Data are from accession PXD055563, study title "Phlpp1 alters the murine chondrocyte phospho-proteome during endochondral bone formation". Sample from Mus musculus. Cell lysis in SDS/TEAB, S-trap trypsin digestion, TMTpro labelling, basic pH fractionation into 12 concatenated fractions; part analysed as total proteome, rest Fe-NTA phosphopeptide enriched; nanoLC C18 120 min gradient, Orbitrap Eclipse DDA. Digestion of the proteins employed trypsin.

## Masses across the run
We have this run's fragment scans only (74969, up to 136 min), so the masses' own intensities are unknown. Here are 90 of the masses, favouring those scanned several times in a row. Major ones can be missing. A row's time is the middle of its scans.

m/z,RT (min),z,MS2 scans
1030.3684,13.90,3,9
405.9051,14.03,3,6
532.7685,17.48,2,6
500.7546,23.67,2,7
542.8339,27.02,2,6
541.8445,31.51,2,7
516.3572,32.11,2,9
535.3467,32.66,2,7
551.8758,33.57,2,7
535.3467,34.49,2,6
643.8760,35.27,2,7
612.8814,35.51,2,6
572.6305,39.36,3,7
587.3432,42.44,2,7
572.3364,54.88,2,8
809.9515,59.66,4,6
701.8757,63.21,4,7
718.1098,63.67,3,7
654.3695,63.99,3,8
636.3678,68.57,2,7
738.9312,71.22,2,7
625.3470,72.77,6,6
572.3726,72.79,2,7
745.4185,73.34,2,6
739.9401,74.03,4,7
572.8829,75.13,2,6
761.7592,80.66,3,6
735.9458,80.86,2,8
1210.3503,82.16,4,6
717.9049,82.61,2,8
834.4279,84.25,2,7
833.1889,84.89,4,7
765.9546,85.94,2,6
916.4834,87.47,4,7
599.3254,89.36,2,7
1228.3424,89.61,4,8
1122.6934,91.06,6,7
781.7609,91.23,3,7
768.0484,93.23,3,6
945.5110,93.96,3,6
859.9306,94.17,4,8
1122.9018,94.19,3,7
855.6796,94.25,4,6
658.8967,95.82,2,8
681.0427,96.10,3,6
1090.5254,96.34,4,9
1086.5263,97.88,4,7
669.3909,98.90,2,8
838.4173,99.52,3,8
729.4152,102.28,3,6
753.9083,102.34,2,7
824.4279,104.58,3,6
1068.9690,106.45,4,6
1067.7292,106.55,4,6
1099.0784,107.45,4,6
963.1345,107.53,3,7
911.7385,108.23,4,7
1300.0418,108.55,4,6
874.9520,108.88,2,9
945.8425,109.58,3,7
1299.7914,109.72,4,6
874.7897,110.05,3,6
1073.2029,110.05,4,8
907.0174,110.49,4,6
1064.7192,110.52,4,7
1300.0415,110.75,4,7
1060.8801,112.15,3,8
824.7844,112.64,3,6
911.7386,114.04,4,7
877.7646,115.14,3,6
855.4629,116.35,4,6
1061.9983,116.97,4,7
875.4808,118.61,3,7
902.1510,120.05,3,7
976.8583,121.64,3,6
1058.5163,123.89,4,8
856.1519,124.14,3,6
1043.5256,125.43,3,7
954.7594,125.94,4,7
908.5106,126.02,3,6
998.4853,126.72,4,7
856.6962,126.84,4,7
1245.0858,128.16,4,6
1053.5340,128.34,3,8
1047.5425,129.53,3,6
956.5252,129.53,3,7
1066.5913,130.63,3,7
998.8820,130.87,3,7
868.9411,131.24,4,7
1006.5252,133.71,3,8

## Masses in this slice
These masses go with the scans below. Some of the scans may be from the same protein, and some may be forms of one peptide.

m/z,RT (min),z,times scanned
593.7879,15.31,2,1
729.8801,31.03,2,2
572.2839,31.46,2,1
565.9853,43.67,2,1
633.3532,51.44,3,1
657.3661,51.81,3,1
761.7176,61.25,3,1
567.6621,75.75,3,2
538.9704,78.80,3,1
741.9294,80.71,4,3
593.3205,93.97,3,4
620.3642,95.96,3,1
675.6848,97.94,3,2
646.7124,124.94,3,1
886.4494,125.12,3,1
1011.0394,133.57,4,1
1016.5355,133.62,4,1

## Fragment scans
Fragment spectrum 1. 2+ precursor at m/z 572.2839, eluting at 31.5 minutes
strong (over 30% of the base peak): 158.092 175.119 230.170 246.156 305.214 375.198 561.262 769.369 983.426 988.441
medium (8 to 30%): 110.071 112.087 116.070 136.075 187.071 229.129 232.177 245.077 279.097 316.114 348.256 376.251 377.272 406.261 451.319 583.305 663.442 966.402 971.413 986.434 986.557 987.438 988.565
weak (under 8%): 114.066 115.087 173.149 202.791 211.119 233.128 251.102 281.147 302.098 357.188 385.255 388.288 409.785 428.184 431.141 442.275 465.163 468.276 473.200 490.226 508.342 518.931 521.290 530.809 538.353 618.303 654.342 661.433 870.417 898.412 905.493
Ion assignments:
mz,ion
175.119,y1
246.156,y2
375.198,y3
490.226,y4
561.262,y5
468.276,b1
583.305,b2
654.342,b3
769.369,b4
898.412,b5
158.092,y1-NH3
229.129,y2-NH3
357.188,y3-H2O
473.200,y4-NH3
870.417,a5
187.071,int. N(+0.98)A
245.077,int. DE
302.098,int. N(+0.98)AD
316.114,int. ADE
431.141,int. N(+0.98)ADE
112.087,Imm-R-NH3
136.075,Imm-Y
305.214,tag ion
First choice: (+304.21)-YN(+0.98)ADEAR - very strong
From: Eukaryotic translation initiation factor 1A, X-chromosomal (Eif1ax, Q8BMJ3) (or a close relative)

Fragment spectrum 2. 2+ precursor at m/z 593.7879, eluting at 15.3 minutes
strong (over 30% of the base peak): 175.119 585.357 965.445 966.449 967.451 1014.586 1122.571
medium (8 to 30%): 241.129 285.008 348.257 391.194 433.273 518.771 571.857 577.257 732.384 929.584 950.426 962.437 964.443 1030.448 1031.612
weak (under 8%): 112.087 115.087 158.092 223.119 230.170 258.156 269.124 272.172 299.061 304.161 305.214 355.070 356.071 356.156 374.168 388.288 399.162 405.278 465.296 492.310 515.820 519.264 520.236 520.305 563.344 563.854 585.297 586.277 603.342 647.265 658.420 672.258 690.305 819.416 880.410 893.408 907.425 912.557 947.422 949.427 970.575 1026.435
Ion assignments:
mz,ion
175.119,y1
304.161,y2
391.194,y3
520.236,y4
433.273,b1
520.305,b2
158.092,y1-NH3
374.168,y3-NH3
690.305,y6-CH4SO
603.342,b3-CH4SO
732.384,b4-CH4SO
819.416,b5-CH4SO
405.278,a1
492.310,a2
112.087,Imm-R-NH3
305.214,tag ion
First choice: (+304.21)-QSM(+15.99)ESER - strong
From: E3 ubiquitin-protein ligase KCMF1 (Kcmf1, Q80UY2)

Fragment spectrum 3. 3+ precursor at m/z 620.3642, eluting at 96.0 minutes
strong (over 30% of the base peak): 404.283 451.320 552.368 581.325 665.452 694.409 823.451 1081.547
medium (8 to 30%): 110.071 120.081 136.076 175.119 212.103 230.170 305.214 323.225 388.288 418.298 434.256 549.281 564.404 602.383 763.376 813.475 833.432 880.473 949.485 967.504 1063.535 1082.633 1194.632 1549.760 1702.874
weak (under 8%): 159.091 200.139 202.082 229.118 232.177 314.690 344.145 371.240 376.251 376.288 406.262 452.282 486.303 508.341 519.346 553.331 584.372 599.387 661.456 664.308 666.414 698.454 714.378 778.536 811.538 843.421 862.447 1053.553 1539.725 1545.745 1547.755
Ion assignments:
mz,ion
451.320,y1
552.368,y2
665.452,y3
778.536,y4
434.256,b1
581.325,b2
694.409,b3
823.451,b4
880.473,b5
967.504,b6
1081.547,b7
1194.632,b8
1063.535,b7-H2O
406.262,a1
553.331,a2
666.414,a3
1053.553,a7
202.082,int. SN
120.081,Imm-F
305.214,tag ion
First choice: (+304.21)-EFLEGSNLITK(+304.21) - very strong
From: SLIT-ROBO Rho GTPase-activating protein 1 (Srgap1, Q91Z69)

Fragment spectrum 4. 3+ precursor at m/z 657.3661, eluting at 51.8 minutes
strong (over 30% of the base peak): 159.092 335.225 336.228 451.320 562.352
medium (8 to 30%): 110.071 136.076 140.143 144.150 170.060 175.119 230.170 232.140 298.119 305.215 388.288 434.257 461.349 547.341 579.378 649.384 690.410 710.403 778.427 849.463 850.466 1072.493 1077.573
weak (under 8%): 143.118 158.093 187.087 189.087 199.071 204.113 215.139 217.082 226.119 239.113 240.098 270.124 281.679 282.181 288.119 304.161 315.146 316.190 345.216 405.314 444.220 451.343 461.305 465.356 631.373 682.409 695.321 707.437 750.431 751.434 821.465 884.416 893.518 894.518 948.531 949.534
Ion assignments:
mz,ion
451.320,y1
579.378,y2
707.437,y3
893.518,y4
562.352,b2
281.679,b2²⁺
649.384,b3
778.427,b4
849.463,b5
948.531,b6
1077.573,b7
690.410,y3-NH3
631.373,b3-H2O
316.190,b3-H2O²⁺
405.314,a1
750.431,a4
821.465,a5
288.119,int. SEA
159.092,Imm-W
305.215,tag ion
949.534,b6+i
First choice: K(+304.21)ESEAVEWQQK(+304.21) - very strong
From: Moesin (Msn, P26041)

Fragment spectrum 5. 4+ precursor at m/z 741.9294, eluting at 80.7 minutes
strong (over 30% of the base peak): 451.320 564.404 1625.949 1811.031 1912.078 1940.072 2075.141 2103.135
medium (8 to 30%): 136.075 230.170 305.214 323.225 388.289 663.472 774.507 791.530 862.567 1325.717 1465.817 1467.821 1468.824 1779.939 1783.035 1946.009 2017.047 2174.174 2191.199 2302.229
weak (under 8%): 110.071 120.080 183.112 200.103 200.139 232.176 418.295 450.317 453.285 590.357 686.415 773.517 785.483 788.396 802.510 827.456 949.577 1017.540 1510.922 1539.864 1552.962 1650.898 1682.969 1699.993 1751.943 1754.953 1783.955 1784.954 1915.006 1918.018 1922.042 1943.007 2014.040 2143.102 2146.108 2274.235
Ion assignments:
mz,ion
451.320,y1
564.404,y2
663.472,y3
791.530,y4
862.567,y5
590.357,b2
802.510,b4
949.577,b5
1510.922,b7
1625.949,b8
1682.969,b9
1811.031,b10
1940.072,b11
2103.135,b12
2174.174,b13
2302.229,b14
773.517,y4-H2O
774.507,y4-NH3
686.415,b3-NH3
785.483,b4-NH3
1783.035,a10
1912.078,a11
2075.141,a12
2274.235,a14
200.103,int. AQ
120.080,Imm-F
136.075,Imm-Y
305.214,tag ion
First choice: (+304.21)-RELVFK(+304.21)EDGQEYAQVIK(+304.21) - very strong
From: Eukaryotic translation initiation factor 1A, X-chromosomal (Eif1ax, Q8BMJ3) (or a close relative)

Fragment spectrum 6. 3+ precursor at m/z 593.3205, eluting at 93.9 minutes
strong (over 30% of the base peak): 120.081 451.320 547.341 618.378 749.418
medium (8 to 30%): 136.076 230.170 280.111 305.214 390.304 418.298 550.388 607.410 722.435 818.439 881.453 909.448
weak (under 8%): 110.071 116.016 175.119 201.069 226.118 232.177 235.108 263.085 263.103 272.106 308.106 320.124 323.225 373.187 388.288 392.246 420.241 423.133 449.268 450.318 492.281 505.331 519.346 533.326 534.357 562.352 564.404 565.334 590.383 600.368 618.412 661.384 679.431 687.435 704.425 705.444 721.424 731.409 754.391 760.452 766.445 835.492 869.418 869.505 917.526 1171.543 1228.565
Ion assignments:
mz,ion
451.320,y1
550.388,y2
607.410,y3
722.435,y4
869.505,y5
418.298,b1
547.341,b2
618.378,b3
749.418,b4
909.448,b5
1171.543,b7
1228.565,b8
704.425,y4-H2O
600.368,b3-H2O
731.409,b4-H2O
390.304,a1
519.346,a2
590.383,a3
721.424,a4
881.453,a5
235.108,int. FD-CO
263.103,int. FD
280.111,int. C(+57.02)F-CO
308.106,int. C(+57.02)F
320.124,int. FDG
423.133,int. C(+57.02)FD
120.081,Imm-F
305.214,tag ion
First choice: (+304.21)-LEAMC(+57.02)FDGVK(+304.21) - very strong
From: Eukaryotic translation initiation factor 1A, X-chromosomal (Eif1ax, Q8BMJ3)

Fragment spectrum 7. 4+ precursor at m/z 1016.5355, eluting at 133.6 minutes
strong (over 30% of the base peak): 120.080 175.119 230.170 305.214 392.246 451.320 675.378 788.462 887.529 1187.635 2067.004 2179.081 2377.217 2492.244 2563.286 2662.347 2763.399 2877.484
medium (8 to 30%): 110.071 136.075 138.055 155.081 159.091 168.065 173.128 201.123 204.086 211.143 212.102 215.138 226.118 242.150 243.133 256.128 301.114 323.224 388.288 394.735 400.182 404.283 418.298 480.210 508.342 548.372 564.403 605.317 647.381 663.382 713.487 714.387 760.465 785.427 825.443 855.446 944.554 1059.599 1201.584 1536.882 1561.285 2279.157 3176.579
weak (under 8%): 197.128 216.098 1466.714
Ion assignments: no assignments
First choice: no peptide assigned

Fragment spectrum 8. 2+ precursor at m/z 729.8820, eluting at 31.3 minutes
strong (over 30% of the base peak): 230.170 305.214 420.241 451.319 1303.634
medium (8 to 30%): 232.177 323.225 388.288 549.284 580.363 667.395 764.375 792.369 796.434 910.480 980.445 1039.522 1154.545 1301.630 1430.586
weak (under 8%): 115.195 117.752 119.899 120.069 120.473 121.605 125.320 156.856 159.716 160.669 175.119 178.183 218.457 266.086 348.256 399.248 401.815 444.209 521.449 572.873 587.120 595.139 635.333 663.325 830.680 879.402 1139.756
Ion assignments:
mz,ion
451.319,y1
580.363,y2
667.395,y3
796.434,y4
910.480,y5
1039.522,y6
420.241,b1
549.284,b2
663.325,b3
792.369,b4
879.402,b5
635.333,a3
764.375,a4
305.214,tag ion
First choice: (+304.21)-N(+0.98)ENESEK(+304.21) - very strong
From: Eukaryotic translation initiation factor 1A, X-chromosomal (Eif1ax, Q8BMJ3) (or a close relative)

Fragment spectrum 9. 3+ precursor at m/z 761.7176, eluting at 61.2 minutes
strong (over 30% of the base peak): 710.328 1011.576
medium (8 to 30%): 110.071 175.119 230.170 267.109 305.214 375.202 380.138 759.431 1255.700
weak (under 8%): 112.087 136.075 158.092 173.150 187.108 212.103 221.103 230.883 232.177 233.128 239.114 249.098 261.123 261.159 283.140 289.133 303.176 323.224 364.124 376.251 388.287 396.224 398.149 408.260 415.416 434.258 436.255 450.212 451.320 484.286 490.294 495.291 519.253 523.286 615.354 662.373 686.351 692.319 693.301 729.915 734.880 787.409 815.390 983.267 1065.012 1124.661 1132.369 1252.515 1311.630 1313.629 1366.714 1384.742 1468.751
Ion assignments:
mz,ion
175.119,y1
450.212,y4
710.328,y6
1468.751,y10
734.880,y10²⁺
436.255,b1
523.286,b2
686.351,b3
815.390,b4
787.409,b8²⁺
158.092,y1-NH3
289.133,y2-NH3
692.319,y6-H2O
693.301,y6-NH3
408.260,a1
495.291,a2
662.373,int. NK(+304.21)D
759.431,int. PNK(+304.21)D
112.087,Imm-R-NH3
136.075,Imm-Y
305.214,tag ion
First choice: (+304.21)-MSYEPNK(+304.21)DPYGSMR - very strong
From: AT-rich interactive domain-containing protein 1A (Arid1a, A2BH40)

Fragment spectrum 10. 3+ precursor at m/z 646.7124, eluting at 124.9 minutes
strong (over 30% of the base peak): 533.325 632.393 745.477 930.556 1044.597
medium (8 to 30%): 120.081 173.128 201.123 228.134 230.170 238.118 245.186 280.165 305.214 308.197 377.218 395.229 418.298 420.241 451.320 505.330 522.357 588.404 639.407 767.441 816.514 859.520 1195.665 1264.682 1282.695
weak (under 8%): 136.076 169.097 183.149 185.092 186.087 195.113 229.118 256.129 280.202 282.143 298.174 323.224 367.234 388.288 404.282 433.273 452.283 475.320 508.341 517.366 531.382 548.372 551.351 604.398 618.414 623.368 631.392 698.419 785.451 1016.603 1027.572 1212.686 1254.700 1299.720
Ion assignments:
mz,ion
245.186,y2
639.407,y6
420.241,b1
533.325,b2
632.393,b3
745.477,b4
859.520,b5
930.556,b6
1044.597,b7
1212.686,b9
1299.720,b10
1027.572,b7-NH3
1195.665,b9-NH3
1282.695,b10-NH3
505.330,a2
604.398,a3
1016.603,a7
169.097,int. PA
173.128,int. LS-CO
185.092,int. SP
186.087,int. NA
195.113,int. PP
201.123,int. LS
228.134,int. IN
238.118,int. PAS-H2O
256.129,int. PAS
280.165,int. PLS-H2O
282.143,int. SPP
298.174,int. PLS
308.197,int. PPL
395.229,int. SPPL
305.214,tag ion
First choice: (+304.21)-DIVINANPASPPLSLL - very strong
From: Aminoacyl tRNA synthase complex-interacting multifunctional protein 2 (Aimp2, Q8R010)

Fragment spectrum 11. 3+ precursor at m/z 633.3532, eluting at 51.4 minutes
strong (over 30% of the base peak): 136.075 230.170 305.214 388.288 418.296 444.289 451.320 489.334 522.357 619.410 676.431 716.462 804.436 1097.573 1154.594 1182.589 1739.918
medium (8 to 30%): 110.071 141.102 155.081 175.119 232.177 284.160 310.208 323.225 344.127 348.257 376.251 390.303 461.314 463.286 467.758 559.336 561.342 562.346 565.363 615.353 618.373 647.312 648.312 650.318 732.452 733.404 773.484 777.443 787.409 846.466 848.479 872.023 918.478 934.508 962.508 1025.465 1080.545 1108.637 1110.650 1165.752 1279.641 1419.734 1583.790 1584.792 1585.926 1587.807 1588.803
Ion assignments:
mz,ion
451.320,y1
522.357,y2
619.410,y3
310.208,y3²⁺
716.462,y4
773.484,y5
461.314,b1
804.436,b4
962.508,b6
1182.589,b8
1279.641,b9
1419.734,y11-H2O
787.409,b4-NH3
934.508,a6
1154.594,a8
344.127,int. PMD
136.075,Imm-Y
305.214,tag ion
First choice: (+304.21)-RPMDGTYGPPAK(+304.21) - very strong
From: AT-rich interactive domain-containing protein 1A (Arid1a, A2BH40)

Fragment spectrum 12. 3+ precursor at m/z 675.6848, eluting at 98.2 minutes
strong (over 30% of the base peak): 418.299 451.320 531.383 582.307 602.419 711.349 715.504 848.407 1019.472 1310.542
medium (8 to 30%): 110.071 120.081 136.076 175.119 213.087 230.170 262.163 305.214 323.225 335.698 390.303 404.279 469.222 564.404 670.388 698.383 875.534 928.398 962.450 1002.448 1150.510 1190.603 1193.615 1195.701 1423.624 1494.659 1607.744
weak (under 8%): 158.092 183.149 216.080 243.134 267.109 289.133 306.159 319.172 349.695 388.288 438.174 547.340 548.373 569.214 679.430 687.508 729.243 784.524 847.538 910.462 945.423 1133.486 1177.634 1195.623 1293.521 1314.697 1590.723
Ion assignments:
mz,ion
175.119,y1
306.159,y2
469.222,y3
582.307,y4
711.349,y5
848.407,y6
962.450,y7
1019.472,y8
1150.510,y9
1310.542,y10
1423.624,y11
1494.659,y12
1607.744,y13
418.299,b1
531.383,b2
602.419,b3
715.504,b4
875.534,b5
1177.634,b8
1314.697,b9
158.092,y1-NH3
289.133,y2-NH3
945.423,y7-NH3
1002.448,y8-NH3
1133.486,y9-NH3
1293.521,y10-NH3
1590.723,y13-NH3
390.303,a1
687.508,a4
847.538,a5
243.134,int. EL
267.109,int. HE
438.174,int. GNHE
110.071,Imm-H
136.076,Imm-Y
305.214,tag ion
First choice: (+304.21)-ILALC(+57.02)MGNHELYMR - very strong
From: Moesin (Msn, P26041) (or a close relative)

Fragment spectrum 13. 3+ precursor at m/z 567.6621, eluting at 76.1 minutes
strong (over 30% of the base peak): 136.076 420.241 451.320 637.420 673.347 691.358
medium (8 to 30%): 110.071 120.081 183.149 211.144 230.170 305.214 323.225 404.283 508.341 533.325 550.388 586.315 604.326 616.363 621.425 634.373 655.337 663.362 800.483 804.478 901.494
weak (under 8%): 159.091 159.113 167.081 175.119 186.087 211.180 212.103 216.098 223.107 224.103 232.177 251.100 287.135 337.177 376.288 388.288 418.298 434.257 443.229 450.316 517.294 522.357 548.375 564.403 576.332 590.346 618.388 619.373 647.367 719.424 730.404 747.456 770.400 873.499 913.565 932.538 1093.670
Ion assignments:
mz,ion
451.320,y1
550.388,y2
637.420,y3
800.483,y4
913.565,y5
420.241,b1
517.294,b2
604.326,b3
691.358,b4
901.494,b6
586.315,b3-H2O
673.347,b4-H2O
770.400,b5-H2O
576.332,a3
663.362,a4
873.499,a6
183.149,int. PL-CO
211.144,int. PL
223.107,int. YS-CO
251.100,int. YS
136.076,Imm-Y
305.214,tag ion
First choice: (+304.21)-DPSSPLYSVK(+304.21) - very strong
From: ATP-dependent RNA helicase DDX19A (Ddx19a, Q61655) (or a close relative)

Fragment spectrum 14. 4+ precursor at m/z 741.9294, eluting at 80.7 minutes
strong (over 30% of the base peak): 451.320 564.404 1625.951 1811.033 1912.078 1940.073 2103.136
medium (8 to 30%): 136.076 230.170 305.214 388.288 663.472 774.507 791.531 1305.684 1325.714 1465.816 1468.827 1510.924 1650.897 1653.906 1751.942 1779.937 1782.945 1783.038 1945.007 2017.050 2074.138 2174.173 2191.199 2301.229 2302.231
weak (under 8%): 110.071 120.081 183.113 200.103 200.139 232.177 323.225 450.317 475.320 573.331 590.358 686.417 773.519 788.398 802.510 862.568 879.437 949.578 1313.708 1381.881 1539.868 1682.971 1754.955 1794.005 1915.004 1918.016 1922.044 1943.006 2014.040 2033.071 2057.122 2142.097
Same precursor as scan 5 and at about the same time. The peaks in common include scan 5's b12, b13, b14, y1, y2, y3, y4 and y5.
Ion assignments:
mz,ion
451.320,y1
564.404,y2
663.472,y3
791.531,y4
862.568,y5
590.358,b2
802.510,b4
949.578,b5
1381.881,b6
1510.924,b7
1625.951,b8
1682.971,b9
1811.033,b10
1940.073,b11
2103.136,b12
2174.173,b13
2302.231,b14
773.519,y4-H2O
774.507,y4-NH3
573.331,b2-NH3
686.417,b3-NH3
1794.005,b10-NH3
1783.038,a10
1912.078,a11
200.103,int. AQ
120.081,Imm-F
136.076,Imm-Y
305.214,tag ion
First choice: (+304.21)-RELVFK(+304.21)EDGQEYAQVIK(+304.21) - very strong
From: Eukaryotic translation initiation factor 1A, X-chromosomal (Eif1ax, Q8BMJ3) (or a close relative)

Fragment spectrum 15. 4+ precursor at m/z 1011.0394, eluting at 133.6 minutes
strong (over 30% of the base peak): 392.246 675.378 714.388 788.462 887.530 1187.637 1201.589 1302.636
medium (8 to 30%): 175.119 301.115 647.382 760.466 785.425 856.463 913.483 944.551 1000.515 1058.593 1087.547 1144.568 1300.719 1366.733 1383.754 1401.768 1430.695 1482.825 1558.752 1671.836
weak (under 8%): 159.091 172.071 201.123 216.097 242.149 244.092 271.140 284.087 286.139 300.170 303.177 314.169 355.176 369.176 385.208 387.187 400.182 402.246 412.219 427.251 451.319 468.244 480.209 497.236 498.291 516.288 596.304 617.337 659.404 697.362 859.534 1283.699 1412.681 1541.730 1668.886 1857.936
Ion assignments:
mz,ion
175.119,y1
303.177,y2
402.246,y3
516.288,y4
617.337,y5
714.388,y6
785.425,y7
856.463,y8
913.483,y9
1000.515,y10
1087.547,y11
1144.568,y12
1201.589,y13
1302.636,y14
1430.695,y15
1558.752,y16
1671.836,y17
1857.936,y19
392.246,b1
675.378,b3
788.462,b4
887.530,b5
944.551,b6
1058.593,b7
1187.637,b8
1300.719,b9
1401.768,b10
697.362,y6-NH3
1412.681,y15-H2O
1541.730,y16-NH3
1283.699,b9-NH3
1383.754,b10-H2O
1482.825,b11-H2O
1668.886,b13-H2O
647.382,a3
760.466,a4
859.534,a5
172.071,int. GN
201.123,int. TV
216.097,int. TN
242.149,int. LQ
244.092,int. NE
271.140,int. VGN
286.139,int. VAD
300.170,int. WL
301.115,int. GNE
314.169,int. DVV
385.208,int. VADV
387.187,int. TVAD
400.182,int. VGNE
412.219,int. PTNV
427.251,int. DVVL
159.091,Imm-W
First choice: (+304.21)-SPWLVGNELTVADVVLWSVLQQTGGSSGAAPTNVQR - very strong
From: Aminoacyl tRNA synthase complex-interacting multifunctional protein 2 (Aimp2, Q8R010)

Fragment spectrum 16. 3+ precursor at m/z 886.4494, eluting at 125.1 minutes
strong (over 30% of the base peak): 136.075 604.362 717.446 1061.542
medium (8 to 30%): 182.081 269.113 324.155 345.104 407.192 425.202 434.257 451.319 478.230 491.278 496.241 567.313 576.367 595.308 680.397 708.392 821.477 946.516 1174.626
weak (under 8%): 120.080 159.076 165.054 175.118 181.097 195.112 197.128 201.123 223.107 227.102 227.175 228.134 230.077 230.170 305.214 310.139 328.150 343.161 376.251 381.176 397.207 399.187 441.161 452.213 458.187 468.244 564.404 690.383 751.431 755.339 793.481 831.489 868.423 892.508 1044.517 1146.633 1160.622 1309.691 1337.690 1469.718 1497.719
Ion assignments:
mz,ion
182.081,y1
269.113,y2
1160.622,y11
434.257,b1
491.278,b2
604.362,b3
717.446,b4
831.489,b5
946.516,b6
1061.542,b7
1174.626,b8
1337.690,b9
1497.719,b10
1044.517,b7-NH3
576.367,a3
1146.633,a8
1309.691,a9
1469.718,a10
159.076,int. AS
195.112,int. PP
227.102,int. PE
227.175,int. IL
228.134,int. LN
230.077,int. ND
310.139,int. PET-H2O
324.155,int. PPE
328.150,int. PET
343.161,int. LND
345.104,int. NDD
399.187,int. PETA
425.202,int. PPET
458.187,int. LNDD
496.241,int. PPETA
595.308,int. PPETAV
136.075,Imm-Y
305.214,tag ion
First choice: (+304.21)-EGILNDDIYC(+57.02)PPETAVLLASY - very strong
From: Moesin (Msn, P26041)

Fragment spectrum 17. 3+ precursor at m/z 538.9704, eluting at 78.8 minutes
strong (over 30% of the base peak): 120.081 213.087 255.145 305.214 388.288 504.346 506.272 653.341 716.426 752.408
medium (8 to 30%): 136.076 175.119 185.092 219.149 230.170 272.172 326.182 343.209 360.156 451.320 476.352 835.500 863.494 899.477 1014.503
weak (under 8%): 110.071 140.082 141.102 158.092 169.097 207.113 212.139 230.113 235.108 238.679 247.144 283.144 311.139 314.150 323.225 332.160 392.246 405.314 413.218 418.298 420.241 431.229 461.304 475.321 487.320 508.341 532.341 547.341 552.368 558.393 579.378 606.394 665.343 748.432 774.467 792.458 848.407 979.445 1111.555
Ion assignments:
mz,ion
175.119,y1
272.172,y2
343.209,y3
506.272,y4
653.341,y5
752.408,y6
899.477,y7
1014.503,y8
1111.555,y9
504.346,b2
716.426,b4
863.494,b5
158.092,y1-NH3
255.145,y2-NH3
326.182,y3-NH3
487.320,b2-NH3
405.314,a1
476.352,a2
835.500,a5
141.102,int. AP-CO
169.097,int. AP
185.092,int. PD-CO
207.113,int. YA-CO
213.087,int. PD
219.149,int. FV-CO
235.108,int. YA
247.144,int. FV
283.144,int. FY-CO
311.139,int. FY
332.160,int. YAP
360.156,int. PDF
120.081,Imm-F
136.076,Imm-Y
305.214,tag ion
First choice: K(+304.21)APDFVFYAPR - strong; (+304.21)-KAPDFVFYAPR - very weak
From: Moesin (Msn, P26041) (or a close relative)

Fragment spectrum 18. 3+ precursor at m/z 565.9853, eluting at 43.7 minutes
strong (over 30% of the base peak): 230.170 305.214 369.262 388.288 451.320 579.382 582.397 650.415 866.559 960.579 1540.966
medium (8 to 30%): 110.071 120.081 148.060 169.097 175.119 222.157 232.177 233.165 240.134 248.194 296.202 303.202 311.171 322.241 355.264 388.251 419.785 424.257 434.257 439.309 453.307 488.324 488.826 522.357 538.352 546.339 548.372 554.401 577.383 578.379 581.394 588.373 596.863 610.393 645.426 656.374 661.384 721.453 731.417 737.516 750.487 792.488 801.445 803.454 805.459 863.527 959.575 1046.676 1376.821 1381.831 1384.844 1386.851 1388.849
Ion assignments:
mz,ion
148.060,y1
434.257,b1
866.559,b2
546.339,b4²⁺
596.863,b5²⁺
661.384,b6²⁺
305.214,tag ion
First choice: (+304.21)-EK(+304.21)PQTEQVE - strong
From: Protein-tyrosine sulfotransferase 1 (Tpst1, O70281)

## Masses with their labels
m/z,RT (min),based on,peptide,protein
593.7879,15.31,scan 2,(+304.21)-QSM(+15.99)ESER,Kcmf1
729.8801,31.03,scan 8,(+304.21)-N(+0.98)ENESEK(+304.21),Eif1ax (or a close relative)
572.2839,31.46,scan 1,(+304.21)-YN(+0.98)ADEAR,Eif1ax (or a close relative)
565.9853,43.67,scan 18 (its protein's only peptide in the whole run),(+304.21)-EK(+304.21)PQTEQVE,Tpst1 (rests on one peptide)
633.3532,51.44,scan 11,(+304.21)-RPMDGTYGPPAK(+304.21),Arid1a
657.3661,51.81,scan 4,K(+304.21)ESEAVEWQQK(+304.21),Msn
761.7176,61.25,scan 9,(+304.21)-MSYEPNK(+304.21)DPYGSMR,Arid1a
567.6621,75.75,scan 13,(+304.21)-DPSSPLYSVK(+304.21),Ddx19a (or a close relative)
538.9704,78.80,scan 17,K(+304.21)APDFVFYAPR (site uncertain),Msn (or a close relative)
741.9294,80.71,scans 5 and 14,(+304.21)-RELVFK(+304.21)EDGQEYAQVIK(+304.21),Eif1ax (or a close relative)
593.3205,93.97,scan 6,(+304.21)-LEAMC(+57.02)FDGVK(+304.21),Eif1ax
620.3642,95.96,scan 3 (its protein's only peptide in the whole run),(+304.21)-EFLEGSNLITK(+304.21),Srgap1 (rests on one peptide)
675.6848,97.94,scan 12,(+304.21)-ILALC(+57.02)MGNHELYMR,Msn (or a close relative)
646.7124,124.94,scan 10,(+304.21)-DIVINANPASPPLSLL,Aimp2
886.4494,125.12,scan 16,(+304.21)-EGILNDDIYC(+57.02)PPETAVLLASY,Msn
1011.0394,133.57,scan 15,(+304.21)-SPWLVGNELTVADVVLWSVLQQTGGSSGAAPTNVQR,Aimp2
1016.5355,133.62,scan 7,unlabelled,-

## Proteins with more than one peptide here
- Scans 1, 5, 6, 8 and 14: 4 peptides of Eukaryotic translation initiation factor 1A, X-chromosomal (Eif1ax, Q8BMJ3). These scans cover residues 17-40, 47-56 and 95-101 of its 144 residues. 3 of the peptides could also come from a close relative.
- Scans 4, 12, 16 and 17: 4 peptides of Moesin (Msn, P26041). These scans cover residues 108-128, 263-273, 280-293 and 438-448 of its 577 residues. 2 of the peptides could also come from a close relative.
- Scans 9 and 11: 2 peptides of AT-rich interactive domain-containing protein 1A (Arid1a, A2BH40). These scans cover residues 1225-1238 and 1372-1383 of its 2283 residues.
- Scans 10 and 15: 2 peptides of Aminoacyl tRNA synthase complex-interacting multifunctional protein 2 (Aimp2, Q8R010). These scans cover residues 121-136 and 266-301 of its 320 residues.